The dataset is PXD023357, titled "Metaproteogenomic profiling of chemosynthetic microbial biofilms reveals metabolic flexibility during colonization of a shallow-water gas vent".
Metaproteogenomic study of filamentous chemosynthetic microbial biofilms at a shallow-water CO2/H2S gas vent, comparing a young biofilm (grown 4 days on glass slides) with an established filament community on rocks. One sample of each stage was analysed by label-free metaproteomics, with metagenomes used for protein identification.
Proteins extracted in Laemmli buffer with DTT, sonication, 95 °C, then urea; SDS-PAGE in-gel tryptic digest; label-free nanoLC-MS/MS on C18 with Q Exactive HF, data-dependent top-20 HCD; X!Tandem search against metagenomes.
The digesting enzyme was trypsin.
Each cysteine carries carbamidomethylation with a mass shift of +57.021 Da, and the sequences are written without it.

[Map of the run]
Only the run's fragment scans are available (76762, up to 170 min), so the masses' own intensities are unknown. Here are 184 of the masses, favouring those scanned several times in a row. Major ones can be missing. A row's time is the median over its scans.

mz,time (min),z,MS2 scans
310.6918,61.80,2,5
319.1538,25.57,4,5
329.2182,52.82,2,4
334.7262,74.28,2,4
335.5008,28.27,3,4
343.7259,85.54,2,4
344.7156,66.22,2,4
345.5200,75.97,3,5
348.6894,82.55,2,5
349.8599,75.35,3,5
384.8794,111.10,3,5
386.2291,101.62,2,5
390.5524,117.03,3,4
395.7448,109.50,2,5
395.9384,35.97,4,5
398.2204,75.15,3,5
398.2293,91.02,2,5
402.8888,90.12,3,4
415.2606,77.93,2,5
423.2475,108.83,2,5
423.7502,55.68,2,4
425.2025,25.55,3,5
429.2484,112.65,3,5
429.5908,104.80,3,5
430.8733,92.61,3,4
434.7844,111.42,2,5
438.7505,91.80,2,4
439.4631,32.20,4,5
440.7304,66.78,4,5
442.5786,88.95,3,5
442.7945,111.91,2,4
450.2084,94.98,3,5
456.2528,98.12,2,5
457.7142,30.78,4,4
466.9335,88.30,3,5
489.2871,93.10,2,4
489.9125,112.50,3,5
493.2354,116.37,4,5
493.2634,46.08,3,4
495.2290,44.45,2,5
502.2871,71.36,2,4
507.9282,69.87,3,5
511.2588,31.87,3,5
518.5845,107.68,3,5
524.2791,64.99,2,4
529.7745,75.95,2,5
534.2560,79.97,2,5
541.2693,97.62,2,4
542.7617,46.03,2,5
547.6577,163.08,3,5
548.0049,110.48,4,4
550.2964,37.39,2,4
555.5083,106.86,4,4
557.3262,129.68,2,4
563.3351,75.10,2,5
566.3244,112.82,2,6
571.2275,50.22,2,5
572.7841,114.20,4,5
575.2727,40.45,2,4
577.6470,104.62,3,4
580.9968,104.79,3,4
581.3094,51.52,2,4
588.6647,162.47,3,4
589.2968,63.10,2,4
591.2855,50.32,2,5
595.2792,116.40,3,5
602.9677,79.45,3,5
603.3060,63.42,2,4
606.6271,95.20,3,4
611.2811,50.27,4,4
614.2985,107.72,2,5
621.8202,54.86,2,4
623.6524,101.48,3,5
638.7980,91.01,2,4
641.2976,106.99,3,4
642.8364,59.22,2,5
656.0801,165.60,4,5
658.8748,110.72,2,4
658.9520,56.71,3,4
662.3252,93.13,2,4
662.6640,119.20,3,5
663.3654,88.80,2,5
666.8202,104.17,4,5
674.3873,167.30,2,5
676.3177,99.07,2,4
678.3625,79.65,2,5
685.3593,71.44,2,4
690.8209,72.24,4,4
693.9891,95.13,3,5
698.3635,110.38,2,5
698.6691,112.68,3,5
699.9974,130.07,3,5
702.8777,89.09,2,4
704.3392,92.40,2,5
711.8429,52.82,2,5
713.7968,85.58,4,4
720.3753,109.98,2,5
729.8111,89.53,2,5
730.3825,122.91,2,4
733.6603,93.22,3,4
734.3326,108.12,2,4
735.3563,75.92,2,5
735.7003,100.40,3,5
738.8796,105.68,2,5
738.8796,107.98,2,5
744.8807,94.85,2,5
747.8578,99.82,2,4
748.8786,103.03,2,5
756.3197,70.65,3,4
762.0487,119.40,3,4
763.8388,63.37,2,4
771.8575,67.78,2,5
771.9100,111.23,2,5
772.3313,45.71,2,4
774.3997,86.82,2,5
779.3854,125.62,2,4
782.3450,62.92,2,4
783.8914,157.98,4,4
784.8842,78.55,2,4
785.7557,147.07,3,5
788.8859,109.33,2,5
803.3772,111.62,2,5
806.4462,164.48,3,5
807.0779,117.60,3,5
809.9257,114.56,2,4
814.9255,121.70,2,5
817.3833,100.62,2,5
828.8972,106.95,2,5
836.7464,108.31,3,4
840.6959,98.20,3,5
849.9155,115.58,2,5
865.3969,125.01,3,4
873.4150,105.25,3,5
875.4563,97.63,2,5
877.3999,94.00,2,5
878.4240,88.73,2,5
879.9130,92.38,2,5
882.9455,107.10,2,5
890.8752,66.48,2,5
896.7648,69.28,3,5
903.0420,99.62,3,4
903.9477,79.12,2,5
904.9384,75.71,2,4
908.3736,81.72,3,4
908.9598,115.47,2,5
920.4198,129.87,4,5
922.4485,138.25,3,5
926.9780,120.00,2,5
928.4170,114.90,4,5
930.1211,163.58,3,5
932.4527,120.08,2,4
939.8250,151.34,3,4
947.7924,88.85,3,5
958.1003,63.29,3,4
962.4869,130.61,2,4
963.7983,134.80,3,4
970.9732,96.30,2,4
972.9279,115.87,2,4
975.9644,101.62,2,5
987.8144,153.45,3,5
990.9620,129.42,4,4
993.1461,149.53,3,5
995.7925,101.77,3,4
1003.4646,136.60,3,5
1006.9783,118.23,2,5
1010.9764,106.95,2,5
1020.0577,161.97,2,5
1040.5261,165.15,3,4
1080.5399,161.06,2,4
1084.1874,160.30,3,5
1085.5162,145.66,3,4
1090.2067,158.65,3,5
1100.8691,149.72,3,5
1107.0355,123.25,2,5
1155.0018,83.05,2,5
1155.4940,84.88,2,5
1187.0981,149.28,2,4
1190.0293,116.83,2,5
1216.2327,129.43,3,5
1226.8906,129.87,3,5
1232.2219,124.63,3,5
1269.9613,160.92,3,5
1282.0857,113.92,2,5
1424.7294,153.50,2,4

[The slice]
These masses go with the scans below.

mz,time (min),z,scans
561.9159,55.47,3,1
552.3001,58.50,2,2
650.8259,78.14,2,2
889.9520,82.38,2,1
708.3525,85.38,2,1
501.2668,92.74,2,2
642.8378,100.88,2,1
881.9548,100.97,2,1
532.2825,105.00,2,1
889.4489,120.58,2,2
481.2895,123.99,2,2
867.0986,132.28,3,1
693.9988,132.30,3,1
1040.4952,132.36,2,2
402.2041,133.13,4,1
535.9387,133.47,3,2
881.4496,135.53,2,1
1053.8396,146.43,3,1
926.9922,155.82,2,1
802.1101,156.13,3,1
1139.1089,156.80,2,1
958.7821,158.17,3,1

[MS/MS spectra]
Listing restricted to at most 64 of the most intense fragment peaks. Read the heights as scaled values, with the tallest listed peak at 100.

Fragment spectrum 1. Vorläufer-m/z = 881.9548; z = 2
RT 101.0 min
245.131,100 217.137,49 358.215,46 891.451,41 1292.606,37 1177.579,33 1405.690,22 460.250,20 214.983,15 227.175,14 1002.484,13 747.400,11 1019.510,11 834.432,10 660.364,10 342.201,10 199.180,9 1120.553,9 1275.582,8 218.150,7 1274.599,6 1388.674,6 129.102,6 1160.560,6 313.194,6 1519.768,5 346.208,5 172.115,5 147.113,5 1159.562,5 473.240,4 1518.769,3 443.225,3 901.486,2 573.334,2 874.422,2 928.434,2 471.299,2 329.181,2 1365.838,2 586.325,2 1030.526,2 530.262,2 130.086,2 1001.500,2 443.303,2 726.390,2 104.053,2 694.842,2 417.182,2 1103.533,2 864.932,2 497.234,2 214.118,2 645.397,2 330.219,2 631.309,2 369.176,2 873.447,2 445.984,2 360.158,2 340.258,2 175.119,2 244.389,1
Top candidate: MLILDGTQGSSSINQAK - high
Interpreted peaks: 104.053 is M immonium; 129.102 is y1-H2O; 130.086 is y1-NH3; 147.113 is y1; 199.180 is internal-LI-CO; 217.137 is a2; 218.150 is y2; 227.175 is internal-LI; 245.131 is b2; 329.181 is y3-NH3; 330.219 is a3; 340.258 is internal-LIL; 342.201 is internal-ILD; 346.208 is y3; 358.215 is b3; 443.225 is y4-NH3; 443.303 is a4; 460.250 is y4; 471.299 is b4; 573.334 is y5; 586.325 is b5; 660.364 is y6; 694.842 is y14-NH3^2+; 726.390 is b7-H2O; 747.400 is y7; 834.432 is y8; 873.447 is precursor-NH3^2+; 874.422 is y9-NH3; 891.451 is y9; 1001.500 is y10-H2O; 1002.484 is y10-NH3; 1019.510 is y10; 1103.533 is b11; 1120.553 is y11; 1159.562 is y12-H2O; 1160.560 is y12-NH3; 1177.579 is y12; 1274.599 is y13-H2O; 1275.582 is y13-NH3; 1292.606 is y13; 1388.674 is y14-NH3; 1405.690 is y14; 1518.769 is y15; 1519.768 is y15 13C

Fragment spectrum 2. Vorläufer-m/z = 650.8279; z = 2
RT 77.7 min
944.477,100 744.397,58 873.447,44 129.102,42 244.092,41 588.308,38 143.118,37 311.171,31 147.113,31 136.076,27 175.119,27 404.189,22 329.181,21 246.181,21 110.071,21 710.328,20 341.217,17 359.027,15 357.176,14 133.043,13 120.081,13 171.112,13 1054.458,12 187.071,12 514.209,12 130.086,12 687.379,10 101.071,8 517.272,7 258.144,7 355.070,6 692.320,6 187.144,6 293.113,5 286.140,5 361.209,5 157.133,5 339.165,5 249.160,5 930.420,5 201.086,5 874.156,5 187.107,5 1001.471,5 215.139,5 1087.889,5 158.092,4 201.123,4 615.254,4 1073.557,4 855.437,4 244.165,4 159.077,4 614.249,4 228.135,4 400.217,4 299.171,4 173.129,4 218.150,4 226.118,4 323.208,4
Top candidate: ADGIAEGVAIGGDR - high
Interpreted peaks: 143.118 is internal-GI-CO; 158.092 is y1-NH3; 159.077 is a2; 171.112 is internal-GI; 175.119 is y1; 187.071 is b2; 201.086 is internal-AE; 228.135 is internal-GVA; 244.092 is b3; 286.140 is internal-DGI; 299.171 is internal-AIGG; 329.181 is a4; 339.165 is b4-H2O; 341.217 is internal-GVAI; 357.176 is b4; 404.189 is y4; 517.272 is y5; 588.308 is y6; 687.379 is y7; 744.397 is y8; 855.437 is y9-H2O; 873.447 is y9; 944.477 is y10

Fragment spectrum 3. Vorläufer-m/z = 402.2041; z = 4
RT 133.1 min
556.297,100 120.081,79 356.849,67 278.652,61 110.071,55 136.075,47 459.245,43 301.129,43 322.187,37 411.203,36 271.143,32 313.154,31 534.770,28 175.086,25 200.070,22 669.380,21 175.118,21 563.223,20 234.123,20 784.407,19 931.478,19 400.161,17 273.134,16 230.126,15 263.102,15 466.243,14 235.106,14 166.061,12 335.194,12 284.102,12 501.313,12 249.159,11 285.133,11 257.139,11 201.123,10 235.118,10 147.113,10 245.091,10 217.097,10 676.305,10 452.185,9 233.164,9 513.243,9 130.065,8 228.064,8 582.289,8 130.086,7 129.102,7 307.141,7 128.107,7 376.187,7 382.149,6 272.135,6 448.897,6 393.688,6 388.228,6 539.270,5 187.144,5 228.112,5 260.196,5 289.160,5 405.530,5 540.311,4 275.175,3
Top candidate: NFIYHFDIPHFR - high
Interpreted peaks: 110.071 is H immonium; 120.081 is F immonium; 136.075 is Y immonium; 175.118 is y1; 230.126 is y3^2+; 234.123 is a2; 235.106 is internal-FD-CO; 235.118 is internal-PH; 245.091 is b2-NH3; 257.139 is internal-HF-CO; 263.102 is internal-FD; 273.134 is internal-YH-CO; 278.652 is y4^2+; 285.133 is internal-HF; 301.129 is internal-YH; 322.187 is y2; 335.194 is y5^2+; 356.849 is y8^3+; 376.187 is internal-FDI; 400.161 is internal-HFD; 411.203 is y9^3+; 448.897 is y10^3+; 459.245 is y3; 466.243 is y7^2+; 513.243 is internal-HFDI; 534.770 is y8^2+; 539.270 is y4-NH3; 556.297 is y4; 563.223 is internal-YHFD; 669.380 is y5; 784.407 is y6; 931.478 is y7

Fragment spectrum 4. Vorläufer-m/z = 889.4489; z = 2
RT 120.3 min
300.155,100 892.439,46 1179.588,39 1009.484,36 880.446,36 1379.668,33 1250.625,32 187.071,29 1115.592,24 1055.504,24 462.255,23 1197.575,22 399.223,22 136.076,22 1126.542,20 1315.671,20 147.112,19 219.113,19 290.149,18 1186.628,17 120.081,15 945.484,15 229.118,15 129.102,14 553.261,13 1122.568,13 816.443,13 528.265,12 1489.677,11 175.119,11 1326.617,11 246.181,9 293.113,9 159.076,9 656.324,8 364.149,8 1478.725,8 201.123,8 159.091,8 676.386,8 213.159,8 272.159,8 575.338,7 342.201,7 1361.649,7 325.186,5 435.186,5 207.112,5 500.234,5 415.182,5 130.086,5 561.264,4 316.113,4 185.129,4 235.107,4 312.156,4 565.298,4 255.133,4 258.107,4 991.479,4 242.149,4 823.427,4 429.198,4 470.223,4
Top candidate: DALVEAGIEGM[+15.9949]TISEVK - high
Interpreted peaks: 129.102 is y1-H2O; 130.086 is y1-NH3; 147.112 is y1; 159.076 is a2; 185.129 is internal-AL; 187.071 is b2; 201.123 is internal-IS; 213.159 is internal-LV; 229.118 is internal-VE; 242.149 is internal-AGI; 246.181 is y2; 258.107 is internal-EAG; 272.159 is a3; 300.155 is b3; 342.201 is internal-LVE; 399.223 is b4; 462.255 is y4; 528.265 is b5; 575.338 is y5; 656.324 is b7; 676.386 is y6; 816.443 is y8-CH4SO; 823.427 is y7; 880.446 is y8; 945.484 is y9-CH4SO; 991.479 is y9-H2O; 1009.484 is y9; 1115.592 is y11-CH4SO; 1122.568 is y10; 1179.588 is y11; 1186.628 is y12-CH4SO; 1250.625 is y12; 1315.671 is y13-CH4SO; 1361.649 is y13-H2O; 1379.668 is y13; 1478.725 is y14

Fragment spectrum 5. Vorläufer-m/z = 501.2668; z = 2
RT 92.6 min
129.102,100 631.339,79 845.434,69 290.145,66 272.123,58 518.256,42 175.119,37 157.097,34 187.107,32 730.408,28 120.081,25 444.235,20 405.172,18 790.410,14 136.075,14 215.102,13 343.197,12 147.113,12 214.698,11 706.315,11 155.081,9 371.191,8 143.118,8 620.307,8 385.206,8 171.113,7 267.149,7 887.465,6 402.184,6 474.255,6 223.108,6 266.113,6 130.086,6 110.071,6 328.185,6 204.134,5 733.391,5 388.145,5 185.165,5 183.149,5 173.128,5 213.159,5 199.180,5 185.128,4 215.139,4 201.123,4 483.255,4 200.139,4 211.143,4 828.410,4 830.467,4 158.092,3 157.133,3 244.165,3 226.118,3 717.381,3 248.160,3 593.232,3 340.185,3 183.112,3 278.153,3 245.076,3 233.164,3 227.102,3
Top candidate: GVDVLLDDR - high
Interpreted peaks: 129.102 is a2; 157.097 is b2; 158.092 is y1-NH3; 175.119 is y1; 185.165 is internal-VL-CO; 187.107 is internal-VD-CO; 213.159 is internal-VL; 215.102 is internal-VD; 272.123 is b3; 290.145 is y2; 328.185 is internal-DVL; 343.197 is a4; 371.191 is b4; 388.145 is y3-NH3; 405.172 is y3; 518.256 is y4; 631.339 is y5; 730.408 is y6; 828.410 is y7-NH3; 845.434 is y7

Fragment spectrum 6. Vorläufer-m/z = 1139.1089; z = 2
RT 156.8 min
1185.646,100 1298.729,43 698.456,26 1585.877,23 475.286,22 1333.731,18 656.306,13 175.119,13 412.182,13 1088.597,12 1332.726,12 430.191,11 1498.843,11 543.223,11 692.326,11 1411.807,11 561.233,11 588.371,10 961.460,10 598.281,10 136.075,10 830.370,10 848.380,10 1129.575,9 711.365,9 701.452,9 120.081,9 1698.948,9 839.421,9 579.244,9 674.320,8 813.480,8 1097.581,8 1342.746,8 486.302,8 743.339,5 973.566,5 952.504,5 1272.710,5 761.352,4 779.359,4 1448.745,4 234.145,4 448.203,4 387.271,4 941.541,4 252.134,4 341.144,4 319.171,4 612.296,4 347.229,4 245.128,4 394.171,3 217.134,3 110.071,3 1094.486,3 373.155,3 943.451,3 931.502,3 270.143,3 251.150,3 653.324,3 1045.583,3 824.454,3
Top candidate: STTSAMLSSIIPN[+0.9840]SNALIGAISK - high
Interpreted peaks: 234.145 is y2; 347.229 is y3; 430.191 is b5-H2O; 448.203 is b5; 475.286 is y5; 561.233 is b6-H2O; 579.244 is b6; 588.371 is y6; 598.281 is internal-PN[+0.9840]SNAL; 674.320 is b7-H2O; 692.326 is b7; 701.452 is y7; 761.352 is b8-H2O; 779.359 is b8; 848.380 is b9-H2O; 961.460 is b10-H2O; 973.566 is y10; 1088.597 is y11; 1185.646 is y12; 1298.729 is y13; 1411.807 is y14; 1498.843 is y15; 1585.877 is y16; 1698.948 is y17

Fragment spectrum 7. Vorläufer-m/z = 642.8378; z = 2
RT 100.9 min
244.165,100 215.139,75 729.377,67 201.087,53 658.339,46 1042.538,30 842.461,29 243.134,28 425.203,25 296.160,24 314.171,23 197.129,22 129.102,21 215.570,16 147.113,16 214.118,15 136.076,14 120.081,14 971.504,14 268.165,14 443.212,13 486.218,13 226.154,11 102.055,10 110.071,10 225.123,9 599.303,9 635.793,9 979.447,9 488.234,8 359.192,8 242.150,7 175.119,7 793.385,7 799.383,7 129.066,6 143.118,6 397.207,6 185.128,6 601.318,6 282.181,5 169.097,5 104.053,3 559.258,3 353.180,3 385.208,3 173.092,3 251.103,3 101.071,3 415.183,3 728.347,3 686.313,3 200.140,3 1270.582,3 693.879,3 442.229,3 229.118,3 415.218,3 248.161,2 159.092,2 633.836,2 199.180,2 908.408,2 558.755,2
Top candidate: ELAEIAGIEDPK - high
Interpreted peaks: 101.071 is internal-AG-CO; 102.055 is a1; 129.066 is internal-AG; 129.102 is y1-H2O; 147.113 is y1; 173.092 is internal-AE-CO; 185.128 is internal-LA; 201.087 is internal-AE; 215.139 is a2; 225.123 is b2-H2O; 226.154 is y2-H2O; 242.150 is internal-IAG; 243.134 is b2; 244.165 is y2; 296.160 is b3-H2O; 314.171 is b3; 359.192 is y3; 385.208 is internal-AEIA; 415.183 is internal-GIED; 415.218 is a4; 425.203 is b4-H2O; 443.212 is b4; 488.234 is y4; 601.318 is y5; 633.836 is precursor-H2O^2+; 658.339 is y6; 729.377 is y7; 842.461 is y8; 971.504 is y9; 1042.538 is y10

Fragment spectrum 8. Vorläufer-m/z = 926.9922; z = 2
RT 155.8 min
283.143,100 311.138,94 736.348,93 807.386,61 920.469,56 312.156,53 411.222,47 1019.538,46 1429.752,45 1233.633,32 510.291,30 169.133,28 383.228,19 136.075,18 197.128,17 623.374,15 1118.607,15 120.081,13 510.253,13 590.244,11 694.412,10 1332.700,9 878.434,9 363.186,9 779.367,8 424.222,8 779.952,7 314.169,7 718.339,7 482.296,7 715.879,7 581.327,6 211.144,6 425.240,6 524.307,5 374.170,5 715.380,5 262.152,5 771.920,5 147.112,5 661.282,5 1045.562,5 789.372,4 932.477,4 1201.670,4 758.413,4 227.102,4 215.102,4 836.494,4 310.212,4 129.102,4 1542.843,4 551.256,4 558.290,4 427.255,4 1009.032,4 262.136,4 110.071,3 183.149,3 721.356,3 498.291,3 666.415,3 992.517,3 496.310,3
Top candidate: FYLPVDVVIAPEFTDK - high
Interpreted peaks: 120.081 is F immonium; 129.102 is y1-H2O; 136.075 is Y immonium; 147.112 is y1; 169.133 is internal-PV-CO; 183.149 is internal-LP-CO; 197.128 is internal-PV; 211.144 is internal-LP; 215.102 is internal-VD; 227.102 is internal-PE; 262.136 is y2; 283.143 is a2; 310.212 is internal-LPV; 311.138 is b2; 312.156 is internal-PVD; 314.169 is internal-VDV; 363.186 is y3; 374.170 is internal-PEF; 411.222 is internal-PVDV; 424.222 is b3; 425.240 is internal-LPVD; 427.255 is internal-DVVI; 510.253 is y4; 510.291 is internal-PVDVV; 590.244 is internal-PEFTD; 623.374 is internal-PVDVVI; 715.380 is y13^2+; 715.879 is y13^2+ 13C; 718.339 is y6-H2O; 736.348 is y6; 771.920 is y14^2+; 789.372 is y7-H2O; 807.386 is y7; 920.469 is y8; 1019.538 is y9; 1118.607 is y10; 1233.633 is y11; 1332.700 is y12; 1429.752 is y13; 1542.843 is y14

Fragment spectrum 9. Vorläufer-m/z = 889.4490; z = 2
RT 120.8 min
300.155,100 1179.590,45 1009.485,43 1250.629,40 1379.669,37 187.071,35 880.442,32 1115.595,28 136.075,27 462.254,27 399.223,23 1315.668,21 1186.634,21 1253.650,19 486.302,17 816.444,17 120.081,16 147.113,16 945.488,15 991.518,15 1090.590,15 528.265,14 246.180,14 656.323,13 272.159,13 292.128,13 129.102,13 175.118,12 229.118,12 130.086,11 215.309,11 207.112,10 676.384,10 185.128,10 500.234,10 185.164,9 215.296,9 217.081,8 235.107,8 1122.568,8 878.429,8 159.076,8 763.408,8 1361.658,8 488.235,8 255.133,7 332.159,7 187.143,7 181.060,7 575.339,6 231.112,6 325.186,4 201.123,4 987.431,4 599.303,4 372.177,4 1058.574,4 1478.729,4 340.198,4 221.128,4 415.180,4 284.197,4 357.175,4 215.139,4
The same precursor as scan 4. Recurring here: that scan's y6, y8, y9, y10, y11, y12, y13 and y14.
Top candidate: DALVEAGIEGM[+15.9949]TISEVK - high
Interpreted peaks: 129.102 is y1-H2O; 130.086 is y1-NH3; 147.113 is y1; 159.076 is a2; 185.128 is internal-AL; 187.071 is b2; 187.143 is internal-TI-CO; 201.123 is internal-IS; 215.139 is internal-TI; 217.081 is internal-SE; 229.118 is internal-VE; 246.180 is y2; 272.159 is a3; 284.197 is internal-ALV; 300.155 is b3; 357.175 is internal-VEAG; 399.223 is b4; 462.254 is y4; 528.265 is b5; 575.339 is y5; 599.303 is b6; 656.323 is b7; 676.384 is y6; 816.444 is y8-CH4SO; 880.442 is y8; 945.488 is y9-CH4SO; 1009.485 is y9; 1058.574 is y10-CH4SO; 1115.595 is y11-CH4SO; 1122.568 is y10; 1179.590 is y11; 1186.634 is y12-CH4SO; 1250.629 is y12; 1315.668 is y13-CH4SO; 1361.658 is y13-H2O; 1379.669 is y13; 1478.729 is y14

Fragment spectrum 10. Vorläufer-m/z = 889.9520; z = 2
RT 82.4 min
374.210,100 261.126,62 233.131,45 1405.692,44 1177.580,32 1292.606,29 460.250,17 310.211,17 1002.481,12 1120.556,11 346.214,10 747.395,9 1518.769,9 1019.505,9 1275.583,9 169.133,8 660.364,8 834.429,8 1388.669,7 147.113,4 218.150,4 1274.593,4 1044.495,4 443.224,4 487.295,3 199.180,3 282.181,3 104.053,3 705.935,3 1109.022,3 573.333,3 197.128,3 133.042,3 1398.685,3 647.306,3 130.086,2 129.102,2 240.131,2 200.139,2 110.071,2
Against scan 1, the neutral mass is about 15.99 Da heavier. Recurring here: scan 1's y7, y8, y10, y11, y12, y13, y14 and y15. Shifted by that mass: that scan's b2 to 261.126, b3 to 374.210, b4 to 487.295.
Top candidate: M[+15.9949]LILDGTQGSSSINQAK - high
Interpreted peaks: 104.053 is M immonium; 129.102 is y1-H2O; 130.086 is y1-NH3; 147.113 is y1; 197.128 is b2-CH4SO; 200.139 is y2-H2O; 218.150 is y2; 233.131 is a2; 261.126 is b2; 310.211 is b3-CH4SO; 374.210 is b3; 443.224 is y4-NH3; 460.250 is y4; 487.295 is b4; 573.333 is y5; 660.364 is y6; 747.395 is y7; 834.429 is y8; 1002.481 is y10-NH3; 1019.505 is y10; 1120.556 is y11; 1177.580 is y12; 1274.593 is y13-H2O; 1275.583 is y13-NH3; 1292.606 is y13; 1388.669 is y14-NH3; 1405.692 is y14; 1518.769 is y15

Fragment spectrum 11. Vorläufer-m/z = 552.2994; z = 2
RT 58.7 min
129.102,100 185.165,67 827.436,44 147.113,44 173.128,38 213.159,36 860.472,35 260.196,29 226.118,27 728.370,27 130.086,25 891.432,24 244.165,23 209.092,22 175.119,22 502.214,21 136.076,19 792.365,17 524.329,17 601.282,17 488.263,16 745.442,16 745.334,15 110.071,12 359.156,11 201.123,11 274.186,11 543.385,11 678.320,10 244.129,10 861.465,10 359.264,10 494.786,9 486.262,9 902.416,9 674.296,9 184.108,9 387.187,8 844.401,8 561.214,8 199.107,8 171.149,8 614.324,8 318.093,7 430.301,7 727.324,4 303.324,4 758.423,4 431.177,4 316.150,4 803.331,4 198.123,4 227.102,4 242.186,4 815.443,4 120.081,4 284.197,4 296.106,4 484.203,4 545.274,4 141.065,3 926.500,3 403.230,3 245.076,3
Top candidate: DKDSDLAVIK - high
Interpreted peaks: 129.102 is y1-H2O; 130.086 is y1-NH3; 147.113 is y1; 226.118 is b2-H2O; 227.102 is b2-NH3; 242.186 is y2-H2O; 244.129 is b2; 260.196 is y2; 284.197 is internal-LAV; 316.150 is internal-SDL; 318.093 is internal-DSD; 359.156 is b3; 359.264 is y3; 387.187 is internal-SDLA; 430.301 is y4; 431.177 is internal-DSDL; 494.786 is y9^2+; 543.385 is y5; 561.214 is b5; 674.296 is b6; 727.324 is b7-H2O; 745.334 is b7; 745.442 is y7; 844.401 is b8; 860.472 is y8

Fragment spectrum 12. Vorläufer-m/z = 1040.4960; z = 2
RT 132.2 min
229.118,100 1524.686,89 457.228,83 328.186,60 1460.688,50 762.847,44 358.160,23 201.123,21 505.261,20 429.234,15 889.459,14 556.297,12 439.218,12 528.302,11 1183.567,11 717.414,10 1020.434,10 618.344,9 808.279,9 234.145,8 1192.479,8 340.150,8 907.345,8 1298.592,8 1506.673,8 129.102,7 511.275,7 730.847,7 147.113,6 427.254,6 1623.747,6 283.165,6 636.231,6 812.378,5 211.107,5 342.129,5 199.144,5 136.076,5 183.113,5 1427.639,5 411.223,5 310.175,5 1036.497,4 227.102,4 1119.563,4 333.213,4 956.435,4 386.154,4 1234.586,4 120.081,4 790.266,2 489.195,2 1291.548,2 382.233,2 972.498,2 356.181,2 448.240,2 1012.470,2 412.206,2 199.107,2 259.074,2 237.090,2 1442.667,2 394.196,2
Top candidate: VEVEVPEDYMGDVIGDVSK - high
Interpreted peaks: 129.102 is y1-H2O; 136.076 is Y immonium; 147.113 is y1; 199.107 is internal-PE-CO; 201.123 is a2; 211.107 is b2-H2O; 227.102 is internal-PE; 229.118 is b2; 234.145 is y2; 310.175 is b3-H2O; 328.186 is b3; 333.213 is y3; 340.150 is internal-EVE-H2O; 342.129 is internal-PED; 358.160 is internal-EVE; 429.234 is a4; 439.218 is b4-H2O; 448.240 is y4; 457.228 is b4; 505.261 is y5; 528.302 is a5; 556.297 is b5; 618.344 is y6; 636.231 is internal-PEDYM; 717.414 is y7; 762.847 is y14^2+; 812.378 is y15^2+; 889.459 is y9; 1183.567 is y11; 1298.592 is y12; 1427.639 is y13; 1506.673 is y14-H2O; 1524.686 is y14; 1623.747 is y15

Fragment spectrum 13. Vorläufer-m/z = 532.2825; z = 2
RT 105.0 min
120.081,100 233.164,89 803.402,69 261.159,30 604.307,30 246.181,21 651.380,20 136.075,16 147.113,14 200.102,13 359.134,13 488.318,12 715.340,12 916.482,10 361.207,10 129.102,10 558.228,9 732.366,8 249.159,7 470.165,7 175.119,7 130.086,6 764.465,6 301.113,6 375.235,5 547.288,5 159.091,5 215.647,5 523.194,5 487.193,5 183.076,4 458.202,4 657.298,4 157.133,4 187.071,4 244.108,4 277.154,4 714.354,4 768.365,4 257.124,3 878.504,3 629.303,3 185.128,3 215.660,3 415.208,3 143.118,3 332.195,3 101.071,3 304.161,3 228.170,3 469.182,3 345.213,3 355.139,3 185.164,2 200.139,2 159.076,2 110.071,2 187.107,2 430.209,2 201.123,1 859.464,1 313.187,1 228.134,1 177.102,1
Top candidate: FIAQGWDVK - low; else FLAQGWDVK - low
Interpreted peaks, taking the likeliest candidate: 101.071 is Q immonium; 120.081 is F immonium; 129.102 is y1-H2O; 130.086 is y1-NH3; 147.113 is y1; 157.133 is internal-IA-CO; 159.091 is W immonium; 185.128 is internal-IA; 200.102 is internal-AQ; 228.170 is y2-H2O; 233.164 is a2; 244.108 is internal-GW; 246.181 is y2; 257.124 is internal-AQG; 261.159 is b2; 313.187 is internal-IAQ; 332.195 is b3; 359.134 is internal-GWD; 361.207 is y3; 458.202 is internal-GWDV; 487.193 is internal-QGWD; 547.288 is y4; 604.307 is y5; 714.354 is y6-H2O; 715.340 is y6-NH3; 732.366 is y6; 803.402 is y7; 916.482 is y8

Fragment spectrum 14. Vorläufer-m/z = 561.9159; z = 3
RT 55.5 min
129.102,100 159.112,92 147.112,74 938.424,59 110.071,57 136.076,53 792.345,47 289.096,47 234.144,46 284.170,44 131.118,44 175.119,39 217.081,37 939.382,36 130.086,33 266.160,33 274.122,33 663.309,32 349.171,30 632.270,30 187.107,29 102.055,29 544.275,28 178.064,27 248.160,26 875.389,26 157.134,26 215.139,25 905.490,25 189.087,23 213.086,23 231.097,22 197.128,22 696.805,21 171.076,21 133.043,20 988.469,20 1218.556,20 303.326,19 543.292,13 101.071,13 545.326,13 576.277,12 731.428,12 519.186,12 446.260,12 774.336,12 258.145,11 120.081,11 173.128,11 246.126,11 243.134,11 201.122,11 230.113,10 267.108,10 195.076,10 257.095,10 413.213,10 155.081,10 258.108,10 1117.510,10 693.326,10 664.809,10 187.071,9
Top candidate: ICQTEIM[+15.9949]ESYEHK - high
Interpreted peaks: 101.071 is Q immonium; 102.055 is E immonium; 110.071 is H immonium; 129.102 is y1-H2O; 130.086 is y1-NH3; 133.043 is C(cam) immonium; 136.076 is Y immonium; 147.112 is y1; 246.126 is a2; 266.160 is y2-H2O; 274.122 is b2; 284.170 is y2; 413.213 is y3; 519.186 is internal-CQTE; 576.277 is y4; 632.270 is b5; 663.309 is y5; 696.805 is y11-H2O^2+; 774.336 is y6-H2O; 792.345 is y6; 875.389 is y7-CH4SO; 939.382 is y7; 988.469 is y8-CH4SO; 1117.510 is y9-CH4SO; 1218.556 is y10-CH4SO

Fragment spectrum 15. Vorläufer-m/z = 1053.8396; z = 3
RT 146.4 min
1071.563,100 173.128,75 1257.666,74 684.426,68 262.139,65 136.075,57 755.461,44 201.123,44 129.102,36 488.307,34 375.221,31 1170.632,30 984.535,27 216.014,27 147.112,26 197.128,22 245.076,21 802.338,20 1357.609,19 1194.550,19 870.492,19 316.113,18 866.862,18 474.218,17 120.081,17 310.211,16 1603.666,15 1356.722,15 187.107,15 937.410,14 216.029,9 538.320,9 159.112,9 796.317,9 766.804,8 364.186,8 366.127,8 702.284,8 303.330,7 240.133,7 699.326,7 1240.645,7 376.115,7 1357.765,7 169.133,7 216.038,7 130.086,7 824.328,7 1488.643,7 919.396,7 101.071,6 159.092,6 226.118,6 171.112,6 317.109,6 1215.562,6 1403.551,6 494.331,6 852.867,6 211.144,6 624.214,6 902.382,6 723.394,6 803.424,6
Top candidate: TVYSDNELKQYM[+15.9949]DEAVSVSNDAPVLIDK - high
Interpreted peaks: 101.071 is Q immonium; 129.102 is y1-H2O; 130.086 is y1-NH3; 136.075 is Y immonium; 147.112 is y1; 159.112 is internal-VS-CO; 169.133 is internal-PV-CO; 171.112 is internal-AV; 173.128 is a2; 187.107 is internal-VS; 197.128 is internal-PV; 201.123 is b2; 245.076 is internal-DE; 262.139 is y2; 310.211 is internal-PVL; 316.113 is internal-DEA; 317.109 is internal-SDN; 364.186 is b3; 366.127 is internal-YSD; 375.221 is y3; 488.307 is y4; 538.320 is internal-PVLID; 684.426 is y6; 755.461 is y7; 802.338 is b13^2+; 866.862 is b14^2+; 870.492 is y8; 902.382 is b15^2+; 984.535 is y9; 1071.563 is y10; 1170.632 is y11; 1240.645 is y12-NH3; 1257.666 is y12; 1356.722 is y13; 1488.643 is b12; 1603.666 is b13

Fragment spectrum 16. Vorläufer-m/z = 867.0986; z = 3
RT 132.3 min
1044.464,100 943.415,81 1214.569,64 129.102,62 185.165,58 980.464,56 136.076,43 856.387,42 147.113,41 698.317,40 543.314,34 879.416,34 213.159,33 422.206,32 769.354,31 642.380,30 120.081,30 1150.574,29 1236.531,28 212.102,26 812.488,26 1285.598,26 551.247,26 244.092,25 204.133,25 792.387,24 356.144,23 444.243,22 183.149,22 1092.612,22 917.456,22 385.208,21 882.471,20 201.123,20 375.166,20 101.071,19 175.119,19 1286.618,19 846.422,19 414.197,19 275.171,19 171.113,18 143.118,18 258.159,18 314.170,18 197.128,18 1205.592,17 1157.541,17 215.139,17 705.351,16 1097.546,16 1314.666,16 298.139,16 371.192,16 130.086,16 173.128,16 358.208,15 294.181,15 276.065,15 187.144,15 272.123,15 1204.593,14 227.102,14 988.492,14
Top candidate: TKDVVVGIQDMGAAGLTSSAFEM[+15.9949]AGK - high
Interpreted peaks: 101.071 is Q immonium; 120.081 is F immonium; 129.102 is y1-H2O; 130.086 is y1-NH3; 143.118 is internal-GI-CO; 147.113 is y1; 171.113 is internal-GI; 187.144 is internal-LT-CO; 197.128 is internal-LT-H2O; 204.133 is y2; 215.139 is internal-LT; 244.092 is internal-QD; 275.171 is y3; 314.170 is internal-DVV; 358.208 is y4-CH4SO; 414.197 is internal-GIQD; 422.206 is y4; 444.243 is b4; 543.314 is b5; 551.247 is y5; 642.380 is b6; 698.317 is y6; 705.351 is y7-CH4SO; 769.354 is y7; 792.387 is y8-CH4SO; 812.488 is b8; 856.387 is y8; 879.416 is y9-CH4SO; 943.415 is y9; 980.464 is y10-CH4SO; 1044.464 is y10; 1150.574 is y12-CH4SO; 1157.541 is y11; 1214.569 is y12; 1285.598 is y13; 1314.666 is b13

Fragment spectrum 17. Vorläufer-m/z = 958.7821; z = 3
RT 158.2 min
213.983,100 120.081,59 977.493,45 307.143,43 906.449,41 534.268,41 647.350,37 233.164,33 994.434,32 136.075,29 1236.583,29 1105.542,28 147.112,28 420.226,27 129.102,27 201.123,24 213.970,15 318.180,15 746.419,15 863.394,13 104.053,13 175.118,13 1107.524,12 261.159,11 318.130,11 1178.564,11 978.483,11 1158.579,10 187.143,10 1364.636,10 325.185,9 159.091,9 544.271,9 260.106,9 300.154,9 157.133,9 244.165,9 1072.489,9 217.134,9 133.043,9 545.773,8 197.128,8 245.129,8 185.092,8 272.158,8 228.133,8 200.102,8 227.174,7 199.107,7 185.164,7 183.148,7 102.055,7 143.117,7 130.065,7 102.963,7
Top candidate: LFGMDEAVMLASSGTGAMQACVLNLCK - high
Interpreted peaks: 102.055 is E immonium; 104.053 is M immonium; 120.081 is F immonium; 129.102 is y1-H2O; 133.043 is C(cam) immonium; 147.112 is y1; 200.102 is internal-QA; 228.133 is internal-LN; 233.164 is a2; 245.129 is internal-ML; 260.106 is internal-MQ; 261.159 is b2; 272.158 is internal-LAS; 300.154 is internal-EAV; 307.143 is y2; 318.180 is b3; 420.226 is y3; 534.268 is y4; 647.350 is y5; 746.419 is y6; 863.394 is b8; 906.449 is y7; 977.493 is y8; 994.434 is b9; 1105.542 is y9; 1107.524 is b10; 1178.564 is b11; 1236.583 is y10; 1364.636 is y12

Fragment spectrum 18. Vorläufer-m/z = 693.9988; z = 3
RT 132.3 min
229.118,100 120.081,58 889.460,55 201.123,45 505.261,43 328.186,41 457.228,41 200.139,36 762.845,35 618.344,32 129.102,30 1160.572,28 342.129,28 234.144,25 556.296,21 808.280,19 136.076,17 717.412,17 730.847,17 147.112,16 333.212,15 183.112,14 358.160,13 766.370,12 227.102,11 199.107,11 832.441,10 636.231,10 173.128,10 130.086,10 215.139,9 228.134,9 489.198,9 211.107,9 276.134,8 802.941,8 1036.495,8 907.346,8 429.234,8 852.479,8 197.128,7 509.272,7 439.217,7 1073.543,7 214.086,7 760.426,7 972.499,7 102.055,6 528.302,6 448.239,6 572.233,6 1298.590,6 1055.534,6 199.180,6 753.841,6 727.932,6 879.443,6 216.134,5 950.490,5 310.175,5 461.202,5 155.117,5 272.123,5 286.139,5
The same neutral mass as scan 12, in a different charge state and at about the same time. Shared peaks include scan 12's y3, y4, y5, y6, y7, y9, y12 and y14^2+.
Top candidate: VEVEVPEDYMGDVIGDVSK - high
Interpreted peaks: 102.055 is E immonium; 129.102 is y1-H2O; 130.086 is y1-NH3; 136.076 is Y immonium; 147.112 is y1; 197.128 is internal-VP; 199.107 is internal-PE-CO; 201.123 is a2; 211.107 is b2-H2O; 216.134 is y2-H2O; 227.102 is internal-PE; 229.118 is b2; 234.144 is y2; 272.123 is internal-GDV; 286.139 is internal-IGD; 310.175 is b3-H2O; 328.186 is b3; 333.212 is y3; 342.129 is internal-PED; 358.160 is internal-EVE; 429.234 is a4; 439.217 is b4-H2O; 448.239 is y4; 457.228 is b4; 505.261 is y5; 528.302 is a5; 556.296 is b5; 618.344 is y6; 636.231 is internal-PEDYM; 717.412 is y7; 753.841 is y14-H2O^2+; 762.845 is y14^2+; 832.441 is y8; 889.460 is y9; 1298.590 is y12

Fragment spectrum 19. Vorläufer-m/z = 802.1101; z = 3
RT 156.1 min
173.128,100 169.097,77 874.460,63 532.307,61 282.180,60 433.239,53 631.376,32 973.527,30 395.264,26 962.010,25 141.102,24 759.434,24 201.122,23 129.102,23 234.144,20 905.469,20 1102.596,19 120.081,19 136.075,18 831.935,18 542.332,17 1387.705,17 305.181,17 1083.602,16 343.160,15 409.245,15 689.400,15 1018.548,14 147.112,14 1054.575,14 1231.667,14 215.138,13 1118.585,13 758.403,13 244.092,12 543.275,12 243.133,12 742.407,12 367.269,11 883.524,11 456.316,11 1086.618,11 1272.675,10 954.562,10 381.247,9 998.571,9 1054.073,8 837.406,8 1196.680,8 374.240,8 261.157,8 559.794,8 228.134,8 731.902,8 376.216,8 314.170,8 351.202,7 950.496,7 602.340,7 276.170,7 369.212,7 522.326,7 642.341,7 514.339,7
Top candidate: SIPAILFFKDGELVDQVVGAASK - high
Interpreted peaks: 120.081 is F immonium; 129.102 is y1-H2O; 141.102 is internal-PA-CO; 147.112 is y1; 169.097 is internal-PA; 173.128 is a2; 201.122 is b2; 215.138 is internal-EL-CO; 228.134 is internal-QV; 234.144 is y2; 243.133 is internal-EL; 244.092 is internal-DQ; 261.157 is internal-LF; 276.170 is internal-FK; 282.180 is internal-IPA; 305.181 is y3; 343.160 is internal-VDQ; 351.202 is b4-H2O; 369.212 is b4; 374.240 is internal-ILF; 376.216 is y4; 395.264 is internal-IPAI; 433.239 is y5; 532.307 is y6; 542.332 is internal-PAILF; 631.376 is y7; 689.400 is internal-PAILFF; 742.407 is y8-NH3; 758.403 is y15^2+; 759.434 is y8; 831.935 is y16^2+; 874.460 is y9; 905.469 is y17^2+; 962.010 is y18^2+; 973.527 is y10; 1018.548 is y19^2+; 1054.073 is y20^2+; 1054.575 is y20^2+ 13C; 1086.618 is y11; 1102.596 is y21^2+; 1272.675 is y13; 1387.705 is y14

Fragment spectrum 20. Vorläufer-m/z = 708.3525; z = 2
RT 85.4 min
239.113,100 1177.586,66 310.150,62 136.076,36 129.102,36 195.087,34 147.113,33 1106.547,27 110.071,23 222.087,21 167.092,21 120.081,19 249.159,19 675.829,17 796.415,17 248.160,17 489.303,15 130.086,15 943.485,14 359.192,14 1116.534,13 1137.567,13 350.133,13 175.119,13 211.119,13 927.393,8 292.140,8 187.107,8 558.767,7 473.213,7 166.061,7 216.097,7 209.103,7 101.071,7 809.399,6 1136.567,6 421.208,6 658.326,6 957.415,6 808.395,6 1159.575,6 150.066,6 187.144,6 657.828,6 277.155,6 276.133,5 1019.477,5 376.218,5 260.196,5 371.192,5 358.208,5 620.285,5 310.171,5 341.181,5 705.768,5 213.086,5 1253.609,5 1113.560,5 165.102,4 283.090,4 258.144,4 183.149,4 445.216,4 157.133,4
Top candidate: THAYFSGYLQTK - high
Interpreted peaks: 101.071 is Q immonium; 110.071 is H immonium; 120.081 is F immonium; 129.102 is y1-H2O; 130.086 is y1-NH3; 136.076 is Y immonium; 147.113 is y1; 209.103 is internal-HA; 211.119 is a2; 239.113 is b2; 248.160 is y2; 249.159 is internal-YL-CO; 277.155 is internal-YL; 292.140 is b3-H2O; 310.150 is b3; 358.208 is y3-H2O; 359.192 is y3-NH3; 376.218 is y3; 421.208 is internal-SGYL; 445.216 is a4; 473.213 is b4; 489.303 is y4; 620.285 is b5; 657.828 is y11^2+; 658.326 is y11^2+ 13C; 796.415 is y7; 927.393 is b8; 943.485 is y8; 1106.547 is y9; 1159.575 is y10-H2O; 1177.586 is y10

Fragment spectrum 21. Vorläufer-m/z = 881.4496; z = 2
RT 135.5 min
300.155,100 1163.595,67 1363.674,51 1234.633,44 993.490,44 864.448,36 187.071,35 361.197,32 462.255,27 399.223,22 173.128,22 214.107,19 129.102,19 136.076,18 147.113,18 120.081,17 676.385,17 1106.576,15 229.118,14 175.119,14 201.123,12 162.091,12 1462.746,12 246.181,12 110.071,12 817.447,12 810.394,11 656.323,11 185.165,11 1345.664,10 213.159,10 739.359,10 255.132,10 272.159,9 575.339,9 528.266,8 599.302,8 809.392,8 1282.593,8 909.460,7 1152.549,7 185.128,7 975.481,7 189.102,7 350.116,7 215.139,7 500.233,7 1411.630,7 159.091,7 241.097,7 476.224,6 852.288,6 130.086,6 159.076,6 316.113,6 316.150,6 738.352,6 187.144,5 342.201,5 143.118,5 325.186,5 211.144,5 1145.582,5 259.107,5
Relative to scan 4, this peptide measures about 16.00 Da lighter. Shared peaks include that scan's b4, b5, b7, y1, y2, y4, y5 and y6. Moved by the same mass: that scan's y8 to 864.448, y9 to 993.490, y10 to 1106.576, y11 to 1163.595, y12 to 1234.633.
Top candidate: DALVEAGIEGMTISEVK - high
Interpreted peaks: 129.102 is y1-H2O; 130.086 is y1-NH3; 147.113 is y1; 159.076 is a2; 173.128 is internal-IS-CO; 185.128 is internal-AL; 185.165 is internal-LV-CO; 187.071 is b2; 187.144 is internal-TI-CO; 201.123 is internal-IS; 213.159 is internal-LV; 215.139 is internal-TI; 229.118 is internal-VE; 246.181 is y2; 272.159 is a3; 300.155 is b3; 316.150 is internal-SEV; 342.201 is internal-LVE; 399.223 is b4; 462.255 is y4; 528.266 is b5; 575.339 is y5; 599.302 is b6; 656.323 is b7; 676.385 is y6; 864.448 is y8; 975.481 is y9-H2O; 993.490 is y9; 1106.576 is y10; 1145.582 is y11-H2O; 1163.595 is y11; 1234.633 is y12; 1345.664 is y13-H2O; 1363.674 is y13; 1462.746 is y14

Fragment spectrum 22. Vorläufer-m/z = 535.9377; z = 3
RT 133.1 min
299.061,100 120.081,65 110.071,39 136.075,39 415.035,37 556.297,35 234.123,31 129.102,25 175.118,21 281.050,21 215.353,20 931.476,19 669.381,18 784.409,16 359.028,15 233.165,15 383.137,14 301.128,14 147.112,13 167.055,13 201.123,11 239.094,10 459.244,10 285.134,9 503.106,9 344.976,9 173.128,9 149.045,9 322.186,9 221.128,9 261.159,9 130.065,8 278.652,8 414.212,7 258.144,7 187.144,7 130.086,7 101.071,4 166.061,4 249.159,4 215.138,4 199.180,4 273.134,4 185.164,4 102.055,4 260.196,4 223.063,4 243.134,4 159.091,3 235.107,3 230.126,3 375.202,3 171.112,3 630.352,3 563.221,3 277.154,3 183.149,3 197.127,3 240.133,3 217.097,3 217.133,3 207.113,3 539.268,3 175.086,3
The same neutral mass as scan 3, at another charge and at about the same time. The peaks in common include that scan's y2, y3, y3^2+, y4, y4^2+, y5, y6 and y7.
Top candidate: NFIYHFDIPHFR - high
Interpreted peaks: 110.071 is H immonium; 120.081 is F immonium; 136.075 is Y immonium; 175.118 is y1; 230.126 is y3^2+; 234.123 is a2; 278.652 is y4^2+; 322.186 is y2; 375.202 is b3; 414.212 is internal-IYH; 459.244 is y3; 539.268 is y4-NH3; 556.297 is y4; 563.221 is internal-YHFD; 669.381 is y5; 784.409 is y6; 931.476 is y7

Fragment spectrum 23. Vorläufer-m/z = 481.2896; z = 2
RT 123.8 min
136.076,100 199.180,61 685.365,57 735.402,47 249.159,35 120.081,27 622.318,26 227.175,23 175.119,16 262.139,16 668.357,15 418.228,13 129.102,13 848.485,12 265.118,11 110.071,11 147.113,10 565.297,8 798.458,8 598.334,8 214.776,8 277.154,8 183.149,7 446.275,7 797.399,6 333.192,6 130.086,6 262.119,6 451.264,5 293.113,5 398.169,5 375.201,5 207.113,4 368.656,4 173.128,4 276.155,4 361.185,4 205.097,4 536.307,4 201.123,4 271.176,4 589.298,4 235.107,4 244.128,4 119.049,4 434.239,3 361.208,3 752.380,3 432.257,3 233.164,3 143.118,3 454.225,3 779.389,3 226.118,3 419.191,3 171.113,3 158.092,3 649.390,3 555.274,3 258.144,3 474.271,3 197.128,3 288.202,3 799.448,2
Top candidate: ILLGFGVDK - high
Interpreted peaks: 120.081 is F immonium; 129.102 is y1-H2O; 130.086 is y1-NH3; 147.113 is y1; 199.180 is a2; 227.175 is b2; 244.128 is y2-H2O; 262.119 is internal-GFG; 262.139 is y2; 361.185 is internal-GFGV; 361.208 is y3; 375.201 is internal-LGFG; 418.228 is y4; 419.191 is internal-FGVD; 565.297 is y5; 622.318 is y6; 735.402 is y7; 848.485 is y8

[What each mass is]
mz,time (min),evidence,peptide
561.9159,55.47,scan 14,ICQTEIM[+15.9949]ESYEHK
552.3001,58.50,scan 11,DKDSDLAVIK
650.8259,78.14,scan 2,ADGIAEGVAIGGDR
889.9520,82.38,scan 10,M[+15.9949]LILDGTQGSSSINQAK
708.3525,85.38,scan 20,THAYFSGYLQTK
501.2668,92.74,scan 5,GVDVLLDDR
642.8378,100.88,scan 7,ELAEIAGIEDPK
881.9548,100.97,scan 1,MLILDGTQGSSSINQAK
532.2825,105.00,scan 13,FIAQGWDVK (I or L uncertain)
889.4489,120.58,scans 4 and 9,DALVEAGIEGM[+15.9949]TISEVK
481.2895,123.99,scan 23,ILLGFGVDK
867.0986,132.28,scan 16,TKDVVVGIQDMGAAGLTSSAFEM[+15.9949]AGK
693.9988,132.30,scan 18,VEVEVPEDYMGDVIGDVSK
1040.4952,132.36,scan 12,VEVEVPEDYMGDVIGDVSK
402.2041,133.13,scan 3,NFIYHFDIPHFR
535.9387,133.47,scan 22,NFIYHFDIPHFR
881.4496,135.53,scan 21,DALVEAGIEGMTISEVK
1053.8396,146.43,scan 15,TVYSDNELKQYM[+15.9949]DEAVSVSNDAPVLIDK
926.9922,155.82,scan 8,FYLPVDVVIAPEFTDK
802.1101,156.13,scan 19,SIPAILFFKDGELVDQVVGAASK
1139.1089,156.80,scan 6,STTSAMLSSIIPN[+0.9840]SNALIGAISK
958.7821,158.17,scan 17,LFGMDEAVMLASSGTGAMQACVLNLCK